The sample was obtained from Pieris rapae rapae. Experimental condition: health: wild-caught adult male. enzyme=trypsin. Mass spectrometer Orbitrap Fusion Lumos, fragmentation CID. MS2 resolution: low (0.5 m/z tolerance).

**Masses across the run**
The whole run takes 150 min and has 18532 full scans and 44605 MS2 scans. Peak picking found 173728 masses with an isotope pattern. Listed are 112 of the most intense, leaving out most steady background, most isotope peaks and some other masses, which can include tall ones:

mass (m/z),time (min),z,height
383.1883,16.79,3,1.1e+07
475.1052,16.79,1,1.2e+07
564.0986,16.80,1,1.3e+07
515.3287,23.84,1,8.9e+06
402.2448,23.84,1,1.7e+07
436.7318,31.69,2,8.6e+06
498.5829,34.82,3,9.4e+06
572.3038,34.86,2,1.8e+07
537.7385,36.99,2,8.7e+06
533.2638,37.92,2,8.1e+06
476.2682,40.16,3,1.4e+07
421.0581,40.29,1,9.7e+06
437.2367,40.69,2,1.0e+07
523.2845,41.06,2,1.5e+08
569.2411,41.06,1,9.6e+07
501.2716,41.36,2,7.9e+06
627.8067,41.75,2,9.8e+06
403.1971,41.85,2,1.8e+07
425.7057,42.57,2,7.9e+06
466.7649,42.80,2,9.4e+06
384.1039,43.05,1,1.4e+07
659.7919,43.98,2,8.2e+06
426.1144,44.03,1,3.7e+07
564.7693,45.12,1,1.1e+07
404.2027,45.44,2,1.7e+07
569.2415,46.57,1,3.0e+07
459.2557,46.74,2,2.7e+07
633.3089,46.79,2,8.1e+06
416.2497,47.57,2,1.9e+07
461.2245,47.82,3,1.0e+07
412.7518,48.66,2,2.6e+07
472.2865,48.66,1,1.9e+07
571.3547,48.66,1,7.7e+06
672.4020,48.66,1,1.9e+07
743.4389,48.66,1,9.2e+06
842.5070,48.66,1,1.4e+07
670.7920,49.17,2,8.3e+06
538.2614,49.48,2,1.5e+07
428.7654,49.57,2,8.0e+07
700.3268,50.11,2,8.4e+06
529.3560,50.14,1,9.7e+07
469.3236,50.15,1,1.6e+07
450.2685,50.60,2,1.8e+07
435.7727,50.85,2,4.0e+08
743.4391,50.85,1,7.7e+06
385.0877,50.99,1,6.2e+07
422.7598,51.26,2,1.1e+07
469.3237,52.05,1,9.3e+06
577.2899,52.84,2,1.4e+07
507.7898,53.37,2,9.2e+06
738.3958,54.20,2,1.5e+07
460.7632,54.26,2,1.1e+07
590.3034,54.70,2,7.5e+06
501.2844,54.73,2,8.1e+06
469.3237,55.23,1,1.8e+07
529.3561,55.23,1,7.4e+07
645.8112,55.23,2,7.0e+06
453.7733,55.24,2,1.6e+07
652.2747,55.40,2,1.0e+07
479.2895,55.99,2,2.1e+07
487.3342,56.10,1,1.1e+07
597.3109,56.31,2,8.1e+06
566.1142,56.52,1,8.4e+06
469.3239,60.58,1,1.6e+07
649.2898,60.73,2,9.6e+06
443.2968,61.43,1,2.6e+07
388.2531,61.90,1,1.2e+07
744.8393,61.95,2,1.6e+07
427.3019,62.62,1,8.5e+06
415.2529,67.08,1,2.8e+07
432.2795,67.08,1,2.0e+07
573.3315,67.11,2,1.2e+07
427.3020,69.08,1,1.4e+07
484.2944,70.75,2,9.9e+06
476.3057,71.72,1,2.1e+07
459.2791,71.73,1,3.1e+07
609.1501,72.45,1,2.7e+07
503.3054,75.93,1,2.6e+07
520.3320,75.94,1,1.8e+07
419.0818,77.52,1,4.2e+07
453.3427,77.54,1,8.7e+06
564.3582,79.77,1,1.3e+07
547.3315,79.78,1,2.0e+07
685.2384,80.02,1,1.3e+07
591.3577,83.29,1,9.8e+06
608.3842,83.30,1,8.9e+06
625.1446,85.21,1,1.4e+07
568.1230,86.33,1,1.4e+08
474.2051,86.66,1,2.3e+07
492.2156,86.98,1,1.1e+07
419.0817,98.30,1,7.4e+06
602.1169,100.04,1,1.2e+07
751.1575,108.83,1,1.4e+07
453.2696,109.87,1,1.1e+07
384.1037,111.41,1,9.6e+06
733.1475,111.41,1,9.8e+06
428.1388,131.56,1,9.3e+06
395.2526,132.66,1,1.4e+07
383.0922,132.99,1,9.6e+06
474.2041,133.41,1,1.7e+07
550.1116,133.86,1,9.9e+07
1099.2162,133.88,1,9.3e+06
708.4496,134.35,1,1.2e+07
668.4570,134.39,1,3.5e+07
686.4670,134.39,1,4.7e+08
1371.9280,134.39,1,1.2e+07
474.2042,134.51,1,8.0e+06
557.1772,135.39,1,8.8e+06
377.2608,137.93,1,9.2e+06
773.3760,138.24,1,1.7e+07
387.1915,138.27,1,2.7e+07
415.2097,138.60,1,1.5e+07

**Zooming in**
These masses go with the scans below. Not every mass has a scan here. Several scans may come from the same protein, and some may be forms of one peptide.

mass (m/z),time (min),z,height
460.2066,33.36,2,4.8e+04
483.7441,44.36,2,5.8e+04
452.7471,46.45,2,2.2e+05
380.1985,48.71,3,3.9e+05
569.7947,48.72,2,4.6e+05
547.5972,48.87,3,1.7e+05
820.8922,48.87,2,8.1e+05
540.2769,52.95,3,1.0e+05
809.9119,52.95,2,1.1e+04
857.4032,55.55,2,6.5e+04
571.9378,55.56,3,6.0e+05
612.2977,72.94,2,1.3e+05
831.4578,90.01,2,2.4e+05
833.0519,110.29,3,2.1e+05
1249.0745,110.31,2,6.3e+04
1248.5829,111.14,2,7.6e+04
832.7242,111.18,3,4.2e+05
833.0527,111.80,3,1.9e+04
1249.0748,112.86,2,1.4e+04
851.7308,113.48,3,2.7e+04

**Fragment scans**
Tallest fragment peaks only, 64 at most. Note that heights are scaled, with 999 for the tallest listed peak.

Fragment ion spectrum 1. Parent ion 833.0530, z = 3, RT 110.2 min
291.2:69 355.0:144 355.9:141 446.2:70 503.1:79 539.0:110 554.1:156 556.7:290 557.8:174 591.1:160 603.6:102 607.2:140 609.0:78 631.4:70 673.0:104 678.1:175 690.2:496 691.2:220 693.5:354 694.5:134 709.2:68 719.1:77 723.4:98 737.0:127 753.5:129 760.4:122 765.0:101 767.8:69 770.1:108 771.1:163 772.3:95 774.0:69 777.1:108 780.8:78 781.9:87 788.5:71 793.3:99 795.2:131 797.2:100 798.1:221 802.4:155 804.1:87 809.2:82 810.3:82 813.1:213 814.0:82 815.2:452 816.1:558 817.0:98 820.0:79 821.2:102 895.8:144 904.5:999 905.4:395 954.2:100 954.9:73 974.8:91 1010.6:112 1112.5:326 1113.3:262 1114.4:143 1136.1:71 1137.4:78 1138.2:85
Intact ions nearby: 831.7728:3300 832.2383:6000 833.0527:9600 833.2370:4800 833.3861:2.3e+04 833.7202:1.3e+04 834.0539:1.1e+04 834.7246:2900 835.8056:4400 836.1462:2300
Match: DAYQLVN[Deamidated]GFQFTPDFFC[Carbamidomethyl]ASLR (fair); or DAYQLVNGFQ[Deamidated]FTPDFFC[Carbamidomethyl]ASLR (speculative)
The doubt is over which residue is modified.
Annotated peaks, taking the likeliest candidate: y15++ at 904.5, b6 at 690.2, b12++ at 693.5, y9 at 1112.5, y9++ at 556.7, y9 13C at 1113.3, b6 13C at 691.2, b5 at 591.1, y10++ at 607.2, y6 at 753.5, y17++ at 1010.6, y16++ at 954.2, b10 at 1137.4, y4 at 446.2

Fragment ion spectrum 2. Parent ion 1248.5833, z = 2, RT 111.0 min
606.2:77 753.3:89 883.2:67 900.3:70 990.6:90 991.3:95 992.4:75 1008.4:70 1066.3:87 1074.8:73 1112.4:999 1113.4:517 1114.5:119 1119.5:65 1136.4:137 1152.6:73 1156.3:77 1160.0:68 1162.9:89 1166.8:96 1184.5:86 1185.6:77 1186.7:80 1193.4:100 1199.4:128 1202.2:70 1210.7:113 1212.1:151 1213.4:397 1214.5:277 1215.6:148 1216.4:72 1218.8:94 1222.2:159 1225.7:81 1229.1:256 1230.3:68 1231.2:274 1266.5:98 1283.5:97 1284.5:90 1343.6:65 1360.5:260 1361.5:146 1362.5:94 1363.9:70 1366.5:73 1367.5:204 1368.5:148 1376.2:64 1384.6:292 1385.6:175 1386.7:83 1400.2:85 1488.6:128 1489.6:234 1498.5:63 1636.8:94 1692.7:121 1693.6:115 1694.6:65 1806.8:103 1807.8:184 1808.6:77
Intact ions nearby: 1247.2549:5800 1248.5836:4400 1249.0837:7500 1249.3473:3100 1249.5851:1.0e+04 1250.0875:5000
Match: DAYQLVNGFQFTPDFFC[Carbamidomethyl]ASLR (good)
Annotated peaks: y9 at 1112.4, y9 13C at 1113.4, y10 at 1213.4, b12 at 1384.6, y10 13C at 1214.5, y11 at 1360.5, b12-NH3 at 1367.5, b12 13C at 1385.6, b12-NH3 13C at 1368.5, y11 13C at 1361.5, b10 at 1136.4, y12 at 1488.6, y14 at 1692.7, y14 13C at 1693.6, y15 at 1806.8, b11-NH3 at 1266.5, b11 at 1283.5, b9-NH3 at 991.3, b11 13C at 1284.5, y6 at 753.3, y5 at 606.2, b9-NH3 13C at 992.4, b12-H2O at 1366.5, b9 at 1008.4, y7 at 900.3, b10-NH3 at 1119.5, y11-NH3 at 1343.6

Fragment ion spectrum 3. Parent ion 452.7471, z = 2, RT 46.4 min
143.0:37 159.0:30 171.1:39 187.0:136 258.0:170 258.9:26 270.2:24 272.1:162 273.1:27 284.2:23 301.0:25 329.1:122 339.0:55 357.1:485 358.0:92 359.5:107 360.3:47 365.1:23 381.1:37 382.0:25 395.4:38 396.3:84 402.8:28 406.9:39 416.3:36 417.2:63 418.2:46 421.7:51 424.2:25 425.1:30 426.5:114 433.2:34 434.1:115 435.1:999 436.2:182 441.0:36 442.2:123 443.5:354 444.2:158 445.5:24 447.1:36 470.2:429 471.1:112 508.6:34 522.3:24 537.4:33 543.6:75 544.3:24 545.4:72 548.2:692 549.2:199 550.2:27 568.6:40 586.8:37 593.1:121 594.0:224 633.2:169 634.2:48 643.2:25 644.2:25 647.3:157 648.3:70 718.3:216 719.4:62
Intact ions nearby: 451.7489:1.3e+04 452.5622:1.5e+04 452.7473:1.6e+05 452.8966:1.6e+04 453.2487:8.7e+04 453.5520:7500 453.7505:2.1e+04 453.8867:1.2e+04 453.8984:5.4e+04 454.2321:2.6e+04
Match: GEAVLYPR (firm)
Annotated peaks: y3 at 435.1, y4 at 548.2, b4 at 357.1, b5 at 470.2, precursor-H2O++ at 443.5, y6 at 718.3, y4 13C at 549.2, y3 13C at 436.2, b3 at 258.0, b6 at 633.2, y2 at 272.1, y5 at 647.3, b2 at 187.0, a5 at 442.2, a4 at 329.1, b5 13C at 471.1, b4 13C at 358.0, y5 13C at 648.3, y3-H2O at 417.2, y6 13C at 719.4, b6 13C at 634.2, a2 at 159.0

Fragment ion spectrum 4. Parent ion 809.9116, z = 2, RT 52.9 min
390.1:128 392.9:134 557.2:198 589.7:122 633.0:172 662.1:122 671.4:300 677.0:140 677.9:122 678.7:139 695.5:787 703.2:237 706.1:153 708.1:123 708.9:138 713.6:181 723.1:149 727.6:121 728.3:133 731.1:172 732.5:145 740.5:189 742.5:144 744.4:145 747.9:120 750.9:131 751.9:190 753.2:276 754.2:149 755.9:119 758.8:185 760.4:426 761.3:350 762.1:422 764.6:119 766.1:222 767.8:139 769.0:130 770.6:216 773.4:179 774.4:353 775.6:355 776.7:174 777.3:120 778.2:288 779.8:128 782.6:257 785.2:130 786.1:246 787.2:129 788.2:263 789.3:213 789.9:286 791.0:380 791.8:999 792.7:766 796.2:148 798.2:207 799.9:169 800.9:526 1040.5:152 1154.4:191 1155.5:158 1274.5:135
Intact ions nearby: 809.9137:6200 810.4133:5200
Match: NDYSVNIQKPDGLR (firm)
Annotated peaks: y12++ at 695.5, precursor-H2O++ at 800.9, y13++ at 753.2, y5 at 557.2, y9 at 1040.5, b11 at 1274.5

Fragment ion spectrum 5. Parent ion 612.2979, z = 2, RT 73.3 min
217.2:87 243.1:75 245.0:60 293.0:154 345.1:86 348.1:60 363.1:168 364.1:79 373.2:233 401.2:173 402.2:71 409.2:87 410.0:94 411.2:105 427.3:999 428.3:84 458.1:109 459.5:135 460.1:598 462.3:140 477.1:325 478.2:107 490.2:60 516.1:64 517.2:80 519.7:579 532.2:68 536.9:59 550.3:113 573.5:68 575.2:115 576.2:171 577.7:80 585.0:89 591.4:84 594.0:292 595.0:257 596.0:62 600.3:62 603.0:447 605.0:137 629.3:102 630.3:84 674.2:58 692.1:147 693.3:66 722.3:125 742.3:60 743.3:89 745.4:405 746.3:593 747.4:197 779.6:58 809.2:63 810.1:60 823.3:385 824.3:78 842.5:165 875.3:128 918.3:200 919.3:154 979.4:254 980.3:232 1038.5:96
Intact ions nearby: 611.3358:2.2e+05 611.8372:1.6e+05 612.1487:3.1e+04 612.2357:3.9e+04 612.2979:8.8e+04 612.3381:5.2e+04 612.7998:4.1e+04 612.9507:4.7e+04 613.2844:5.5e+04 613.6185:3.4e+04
Match: LMGVMSFGPER (good)
Annotated peaks: precursor-H2O++ at 603.0, y7 at 823.3, y9 at 979.4, a4 at 373.2, y3 or b4 at 401.2, y6 at 692.1, y4 at 458.1, a2 at 217.2, y7 13C at 824.3, b5 at 532.2, y6 13C at 693.3, y9++ at 490.2, b2 at 245.0, y6-H2O at 674.2

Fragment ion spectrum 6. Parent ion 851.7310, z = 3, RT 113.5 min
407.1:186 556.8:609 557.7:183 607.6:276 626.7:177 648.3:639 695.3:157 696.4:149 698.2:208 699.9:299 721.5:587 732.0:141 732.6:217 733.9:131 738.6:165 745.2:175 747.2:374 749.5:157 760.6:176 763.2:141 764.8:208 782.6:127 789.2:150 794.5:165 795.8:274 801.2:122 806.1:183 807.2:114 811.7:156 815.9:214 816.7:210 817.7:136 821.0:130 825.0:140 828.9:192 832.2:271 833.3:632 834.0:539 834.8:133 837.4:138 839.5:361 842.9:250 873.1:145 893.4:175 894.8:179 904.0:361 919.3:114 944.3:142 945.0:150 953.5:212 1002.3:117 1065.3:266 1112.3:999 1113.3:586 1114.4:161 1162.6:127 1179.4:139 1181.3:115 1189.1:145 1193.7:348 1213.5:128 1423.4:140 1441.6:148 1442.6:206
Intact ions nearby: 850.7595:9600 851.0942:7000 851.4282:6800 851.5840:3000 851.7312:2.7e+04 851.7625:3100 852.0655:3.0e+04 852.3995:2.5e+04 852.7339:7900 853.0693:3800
Match: [Carbamidomethyl]-DAYQLVNGFQFTPDFFC[Carbamidomethyl]ASLR (tentative)
Annotated peaks: y9 at 1112.3, b5 at 648.3, y9++ at 556.8, b12++ at 721.5, y9 13C at 1113.3, b6 at 747.2, y15++ at 904.0, y10++ at 607.6, b9 at 1065.3, y16++ at 953.5, b3 at 407.1, y12++ at 745.2, b12 at 1441.6, y10 at 1213.5

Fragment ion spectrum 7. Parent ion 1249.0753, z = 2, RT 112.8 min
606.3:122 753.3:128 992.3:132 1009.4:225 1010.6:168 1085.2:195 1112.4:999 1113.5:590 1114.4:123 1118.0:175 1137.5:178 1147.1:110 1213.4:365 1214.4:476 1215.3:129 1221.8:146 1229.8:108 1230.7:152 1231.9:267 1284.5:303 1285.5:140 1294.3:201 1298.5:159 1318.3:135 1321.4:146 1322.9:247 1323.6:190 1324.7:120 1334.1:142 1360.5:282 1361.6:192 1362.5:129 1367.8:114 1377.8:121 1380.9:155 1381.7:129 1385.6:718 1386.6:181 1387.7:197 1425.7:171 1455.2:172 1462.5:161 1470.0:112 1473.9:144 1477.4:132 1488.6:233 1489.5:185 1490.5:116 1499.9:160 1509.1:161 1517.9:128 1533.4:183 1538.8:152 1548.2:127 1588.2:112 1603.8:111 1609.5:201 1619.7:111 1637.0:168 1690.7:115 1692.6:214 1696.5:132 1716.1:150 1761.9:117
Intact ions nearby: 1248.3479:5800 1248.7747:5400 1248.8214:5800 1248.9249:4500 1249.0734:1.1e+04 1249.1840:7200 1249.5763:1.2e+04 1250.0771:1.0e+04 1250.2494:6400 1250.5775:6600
Relative to scan 2, this peptide measures about 0.98 Da heavier. Shared peaks include that scan's y5, y6, y9, y10, y11, y12 and y14.
Match: DAYQLVN[Deamidated]GFQFTPDFFC[Carbamidomethyl]ASLR (fair); or DAYQ[Deamidated]LVNGFQFTPDFFC[Carbamidomethyl]ASLR (speculative)
The doubt is over which residue is modified.
Annotated peaks, taking the likeliest candidate: y9 at 1112.4, b12 at 1385.6, y9 13C at 1113.5, y10 at 1213.4, b11 at 1284.5, y11 at 1360.5, y12 at 1488.6, b9 at 1009.4, y14 at 1692.6, y11 13C at 1361.6, y12 13C at 1489.5, b12 13C at 1386.6, b10 at 1137.5, b11 13C at 1285.5, b9-NH3 at 992.3, y6 at 753.3, y5 at 606.3

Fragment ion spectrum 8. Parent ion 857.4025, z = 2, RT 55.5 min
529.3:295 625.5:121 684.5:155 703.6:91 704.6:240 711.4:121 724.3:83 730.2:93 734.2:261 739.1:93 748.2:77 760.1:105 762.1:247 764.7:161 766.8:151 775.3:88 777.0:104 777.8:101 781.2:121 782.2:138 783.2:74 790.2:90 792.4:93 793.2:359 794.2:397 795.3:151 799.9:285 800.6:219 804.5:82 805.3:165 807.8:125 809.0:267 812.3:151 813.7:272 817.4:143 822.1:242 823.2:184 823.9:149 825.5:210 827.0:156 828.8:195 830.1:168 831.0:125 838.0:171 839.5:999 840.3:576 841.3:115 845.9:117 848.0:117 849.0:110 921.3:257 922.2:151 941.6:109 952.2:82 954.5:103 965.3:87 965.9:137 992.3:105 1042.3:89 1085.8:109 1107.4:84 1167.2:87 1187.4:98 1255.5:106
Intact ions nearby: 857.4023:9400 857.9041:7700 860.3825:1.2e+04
Match: DAC[Carbamidomethyl]LFDAGAPAVQHNK (good)
Annotated peaks: b7 or y7 at 793.2, y15++ at 799.9, y9 or b9 at 921.3, y13++ at 684.5, y10 at 992.3, b7-H2O or y7-H2O at 775.3, y11 at 1107.4

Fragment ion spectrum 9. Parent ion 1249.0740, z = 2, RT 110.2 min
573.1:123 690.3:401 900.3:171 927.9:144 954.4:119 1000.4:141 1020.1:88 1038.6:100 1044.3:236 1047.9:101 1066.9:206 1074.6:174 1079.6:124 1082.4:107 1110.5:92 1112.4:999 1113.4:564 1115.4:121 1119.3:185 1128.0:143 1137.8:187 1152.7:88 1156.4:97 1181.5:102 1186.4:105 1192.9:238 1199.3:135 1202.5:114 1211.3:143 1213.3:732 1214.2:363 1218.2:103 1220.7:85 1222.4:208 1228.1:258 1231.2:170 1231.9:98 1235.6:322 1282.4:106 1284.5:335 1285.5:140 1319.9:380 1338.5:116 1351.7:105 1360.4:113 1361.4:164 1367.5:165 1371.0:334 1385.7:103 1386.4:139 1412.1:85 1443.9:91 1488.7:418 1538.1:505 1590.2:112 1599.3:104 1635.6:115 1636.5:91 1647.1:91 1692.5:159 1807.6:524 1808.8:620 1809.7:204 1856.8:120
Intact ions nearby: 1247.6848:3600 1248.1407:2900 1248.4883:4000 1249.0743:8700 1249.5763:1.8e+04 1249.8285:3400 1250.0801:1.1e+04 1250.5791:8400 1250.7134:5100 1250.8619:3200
Against scan 2, this peptide measures about 0.98 Da heavier. The peaks in common include scan 2's y7, y9, y10, y11, y12 and y14.
Match: DAYQLVN[Deamidated]GFQFTPDFFC[Carbamidomethyl]ASLR (firm)
Annotated peaks: y9 at 1112.4, y10 at 1213.3, y15 13C at 1808.8, y9 13C at 1113.4, y15 at 1807.6, y12 at 1488.7, b6 at 690.3, y10 13C at 1214.2, b11 at 1284.5, b10-H2O at 1119.3, y18++ at 1074.6, y7 at 900.3, b12-H2O at 1367.5, y14 at 1692.5, b11 13C at 1285.5, b5-H2O at 573.1, y13 at 1635.6, y11 at 1360.4, b12 at 1385.7, y13 13C at 1636.5

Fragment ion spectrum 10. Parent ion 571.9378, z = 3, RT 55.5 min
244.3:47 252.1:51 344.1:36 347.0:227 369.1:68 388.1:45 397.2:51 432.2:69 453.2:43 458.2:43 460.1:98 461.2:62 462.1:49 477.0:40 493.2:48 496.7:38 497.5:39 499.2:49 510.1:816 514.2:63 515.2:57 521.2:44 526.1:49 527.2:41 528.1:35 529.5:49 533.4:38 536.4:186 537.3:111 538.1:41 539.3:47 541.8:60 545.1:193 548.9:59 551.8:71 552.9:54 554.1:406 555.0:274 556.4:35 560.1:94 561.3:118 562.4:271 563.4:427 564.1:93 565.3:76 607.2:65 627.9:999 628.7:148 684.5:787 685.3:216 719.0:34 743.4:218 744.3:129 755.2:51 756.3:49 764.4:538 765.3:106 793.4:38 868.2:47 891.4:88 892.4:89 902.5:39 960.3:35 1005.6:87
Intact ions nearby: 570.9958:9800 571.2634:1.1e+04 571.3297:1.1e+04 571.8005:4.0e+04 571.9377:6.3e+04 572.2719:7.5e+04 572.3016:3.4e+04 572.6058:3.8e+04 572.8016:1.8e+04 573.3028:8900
Match: DAC[Carbamidomethyl]LFDAGAPAVQHNK (firm)
Annotated peaks: y12++ at 627.9, b10++ or y14+++ at 510.1, y13++ at 684.5, y14++ at 764.4, y11++ at 554.1, b3 at 347.0, b11-H2O++ at 536.4, b4 at 460.1, b5 at 607.2, y10++ at 496.7

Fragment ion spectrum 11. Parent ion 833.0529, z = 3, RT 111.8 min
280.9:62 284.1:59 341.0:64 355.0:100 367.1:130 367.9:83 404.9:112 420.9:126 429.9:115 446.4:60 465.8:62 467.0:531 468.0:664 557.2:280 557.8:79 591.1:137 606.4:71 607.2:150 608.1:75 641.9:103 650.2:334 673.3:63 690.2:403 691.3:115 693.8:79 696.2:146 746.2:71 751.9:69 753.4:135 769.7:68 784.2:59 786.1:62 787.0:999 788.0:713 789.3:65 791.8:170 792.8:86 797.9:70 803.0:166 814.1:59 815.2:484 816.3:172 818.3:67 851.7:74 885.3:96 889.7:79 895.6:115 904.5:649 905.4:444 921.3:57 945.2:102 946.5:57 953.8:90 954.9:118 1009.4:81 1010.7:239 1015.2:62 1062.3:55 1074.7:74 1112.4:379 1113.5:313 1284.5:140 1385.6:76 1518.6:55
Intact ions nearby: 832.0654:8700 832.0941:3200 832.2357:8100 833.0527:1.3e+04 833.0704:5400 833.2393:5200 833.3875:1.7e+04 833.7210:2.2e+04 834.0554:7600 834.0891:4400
The same neutral mass as scan 9, in a different charge state, but 2 min later. Recurring here: that scan's b6, b11, b12 and y9.
Match: DAYQLVN[Deamidated]GFQFTPDFFC[Carbamidomethyl]ASLR (good)
Annotated peaks: y15++ at 904.5, b6 at 690.2, y9 at 1112.4, y9 13C at 1113.5, y9++ at 557.2, y17++ at 1010.7, y10++ at 607.2, b11 at 1284.5, b5 at 591.1, y6 at 753.4, b6 13C at 691.3, y16++ at 953.8, b9 at 1009.4, b12++ at 693.8, b12 at 1385.6, y5 at 606.4, y13++ at 818.3, b16++ at 946.5

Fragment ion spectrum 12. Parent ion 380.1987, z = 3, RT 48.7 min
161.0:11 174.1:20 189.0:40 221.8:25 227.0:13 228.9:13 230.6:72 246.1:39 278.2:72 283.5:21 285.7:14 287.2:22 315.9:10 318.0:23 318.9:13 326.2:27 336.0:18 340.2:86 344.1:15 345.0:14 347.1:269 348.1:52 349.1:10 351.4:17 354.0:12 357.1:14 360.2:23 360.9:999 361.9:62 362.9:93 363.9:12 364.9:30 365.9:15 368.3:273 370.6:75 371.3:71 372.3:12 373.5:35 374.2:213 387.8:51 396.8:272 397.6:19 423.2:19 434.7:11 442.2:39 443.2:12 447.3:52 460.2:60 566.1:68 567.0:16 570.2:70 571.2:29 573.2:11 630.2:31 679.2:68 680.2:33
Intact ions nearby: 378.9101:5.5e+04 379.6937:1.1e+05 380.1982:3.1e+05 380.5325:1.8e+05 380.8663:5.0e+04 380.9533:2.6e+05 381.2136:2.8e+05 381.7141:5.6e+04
Match: DHTPDLLTAR (firm)
Annotated peaks: b7++ at 396.8, y3 at 347.1, precursor-H2O+++ at 374.2, b6++ at 340.2, b6 at 679.2, b5 at 566.1, y4 at 460.2, b8++ at 447.3, y2 at 246.1, y4-H2O at 442.2, b6 13C at 680.2, a3 at 326.2, y5++ at 287.2, b5++ at 283.5, b5 13C at 567.0, y4-H2O 13C at 443.2

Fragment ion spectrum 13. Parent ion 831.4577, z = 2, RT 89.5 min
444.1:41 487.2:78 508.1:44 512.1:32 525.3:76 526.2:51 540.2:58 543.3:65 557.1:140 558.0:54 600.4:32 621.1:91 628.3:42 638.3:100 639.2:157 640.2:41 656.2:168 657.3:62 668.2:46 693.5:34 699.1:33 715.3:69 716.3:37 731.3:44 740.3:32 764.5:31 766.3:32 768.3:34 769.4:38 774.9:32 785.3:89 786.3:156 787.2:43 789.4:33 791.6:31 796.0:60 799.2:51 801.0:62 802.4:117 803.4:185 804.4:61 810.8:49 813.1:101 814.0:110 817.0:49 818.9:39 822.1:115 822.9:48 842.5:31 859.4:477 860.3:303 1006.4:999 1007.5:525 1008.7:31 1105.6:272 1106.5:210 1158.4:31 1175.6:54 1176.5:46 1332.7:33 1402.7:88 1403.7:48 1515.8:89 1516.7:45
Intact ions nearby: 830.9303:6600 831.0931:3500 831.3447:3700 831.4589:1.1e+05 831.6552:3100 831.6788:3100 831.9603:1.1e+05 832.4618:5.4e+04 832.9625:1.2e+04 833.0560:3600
Match: LSENLVFGSDINLIK (firm)
Annotated peaks: y9 at 1006.4, y9 13C at 1007.5, y8 at 859.4, y10 at 1105.6, y10 13C at 1106.5, b7 at 803.4, b6 at 656.2, b6-NH3 at 639.2, b7-NH3 at 786.3, b5 at 557.1, y7 at 802.4, precursor-H2O++ at 822.1, b6-H2O at 638.3, b14 at 1515.8, b7-H2O or y7-NH3 at 785.3, b13 at 1402.7, y4 at 487.2, y6 at 715.3, b6 13C at 657.3, b7 13C at 804.4, b5-NH3 at 540.2, b11 at 1175.6, b5 13C at 558.0, b13 13C at 1403.7, b11 13C at 1176.5, b14 13C at 1516.7, y13++ at 731.3, b7-NH3 13C at 787.2, a6 at 628.3, b6-NH3 13C at 640.2, b4 at 444.1, y6 13C at 716.3, y12 at 1332.7, y5 at 600.4, y14++ at 774.9, b11-NH3 at 1158.4

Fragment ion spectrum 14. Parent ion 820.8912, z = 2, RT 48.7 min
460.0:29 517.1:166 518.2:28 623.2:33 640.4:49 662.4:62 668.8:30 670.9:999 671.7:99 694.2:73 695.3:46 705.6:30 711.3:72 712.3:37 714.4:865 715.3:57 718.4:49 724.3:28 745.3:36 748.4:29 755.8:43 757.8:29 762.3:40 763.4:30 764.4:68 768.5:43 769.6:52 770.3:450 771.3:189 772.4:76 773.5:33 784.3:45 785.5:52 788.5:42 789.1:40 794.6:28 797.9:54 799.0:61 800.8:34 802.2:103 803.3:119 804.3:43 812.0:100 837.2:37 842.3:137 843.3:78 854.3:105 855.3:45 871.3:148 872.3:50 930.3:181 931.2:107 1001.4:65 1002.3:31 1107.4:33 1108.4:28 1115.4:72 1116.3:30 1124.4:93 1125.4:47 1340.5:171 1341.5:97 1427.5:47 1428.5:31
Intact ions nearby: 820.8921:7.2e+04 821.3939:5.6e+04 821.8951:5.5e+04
Match: NVSPQNAC[Carbamidomethyl]PGVNIDR (firm)
Annotated peaks: y12++ at 670.9, y13++ at 714.4, y7 at 770.3, y7 13C at 771.3, y8 at 930.3, y12 at 1340.5, y4 at 517.1, b8 at 871.3, y8 13C at 931.2, b8-NH3 at 854.3, precursor-H2O++ at 812.0, y12 13C at 1341.5, b11 at 1124.4, b7-NH3 at 694.2, b7 at 711.3, y10 at 1115.4, y9 at 1001.4, b8 13C at 872.3, b11 13C at 1125.4, y13 at 1427.5, b8-NH3 13C at 855.3, b7 13C at 712.3, b6-NH3 at 623.2, b11-NH3 at 1107.4, y13 13C at 1428.5, y9 13C at 1002.3, y10 13C at 1116.3, y4 13C at 518.2, b11-NH3 13C at 1108.4

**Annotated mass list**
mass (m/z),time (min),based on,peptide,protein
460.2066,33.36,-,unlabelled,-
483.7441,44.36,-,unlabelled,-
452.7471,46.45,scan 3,GEAVLYPR,Peptidase M14 domain-containing protein (A0A821PPF6)
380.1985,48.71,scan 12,DHTPDLLTAR,Peptidase S1 domain-containing protein (A0A821TLF8)
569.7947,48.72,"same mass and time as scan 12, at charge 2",DHTPDLLTAR,Peptidase S1 domain-containing protein (A0A821TLF8)
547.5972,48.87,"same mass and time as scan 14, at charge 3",NVSPQNAC[Carbamidomethyl]PGVNIDR,Peptidase M14 domain-containing protein (A0A821PPF6)
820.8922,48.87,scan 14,NVSPQNAC[Carbamidomethyl]PGVNIDR,Peptidase M14 domain-containing protein (A0A821PPF6)
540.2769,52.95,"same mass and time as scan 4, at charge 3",NDYSVNIQKPDGLR,Peptidase S1 domain-containing protein (A0A821TLF8)
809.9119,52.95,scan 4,NDYSVNIQKPDGLR,Peptidase S1 domain-containing protein (A0A821TLF8)
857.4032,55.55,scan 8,DAC[Carbamidomethyl]LFDAGAPAVQHNK,a variant or close relative of Peptidase S1 domain-containing protein (A0A821TLF8)
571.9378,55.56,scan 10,DAC[Carbamidomethyl]LFDAGAPAVQHNK,a variant or close relative of Peptidase S1 domain-containing protein (A0A821TLF8)
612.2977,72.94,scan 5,LMGVMSFGPER,Peptidase S1 domain-containing protein (A0A821TLF8)
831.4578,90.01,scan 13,LSENLVFGSDINLIK,Peptidase S1 domain-containing protein (A0A821TLF8)
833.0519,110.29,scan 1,DAYQLVN[Deamidated]GFQFTPDFFC[Carbamidomethyl]ASLR (site uncertain),Peptidase S1 domain-containing protein (A0A821TLF8)
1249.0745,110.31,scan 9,DAYQLVN[Deamidated]GFQFTPDFFC[Carbamidomethyl]ASLR,Peptidase S1 domain-containing protein (A0A821TLF8)
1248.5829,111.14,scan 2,DAYQLVNGFQFTPDFFC[Carbamidomethyl]ASLR,Peptidase S1 domain-containing protein (A0A821TLF8)
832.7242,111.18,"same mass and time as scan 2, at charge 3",DAYQLVNGFQFTPDFFC[Carbamidomethyl]ASLR,Peptidase S1 domain-containing protein (A0A821TLF8)
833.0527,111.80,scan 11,DAYQLVN[Deamidated]GFQFTPDFFC[Carbamidomethyl]ASLR,Peptidase S1 domain-containing protein (A0A821TLF8)
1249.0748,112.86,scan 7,DAYQLVN[Deamidated]GFQFTPDFFC[Carbamidomethyl]ASLR (uncertain),"Peptidase S1 domain-containing protein (A0A821TLF8), if the peptide is right"
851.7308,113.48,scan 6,[Carbamidomethyl]-DAYQLVNGFQFTPDFFC[Carbamidomethyl]ASLR (only a guess),"Peptidase S1 domain-containing protein (A0A821TLF8), if the peptide is right"

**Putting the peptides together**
- Scans 1, 2, 4, 5, 8, 9, 10, 11, 12 and 13: 6 peptides of Peptidase S1 domain-containing protein (PMACD_LOCUS9080, A0A821TLF8, Pieris macdunnoughi) or of its close relatives. Scans 6 and 7 may belong here too.
- Scans 3 and 14: 2 peptides of Peptidase M14 domain-containing protein (PMACD_LOCUS3764, A0A821PPF6, Pieris macdunnoughi). These scans cover residues 299-313 and 375-382 of its 492 residues.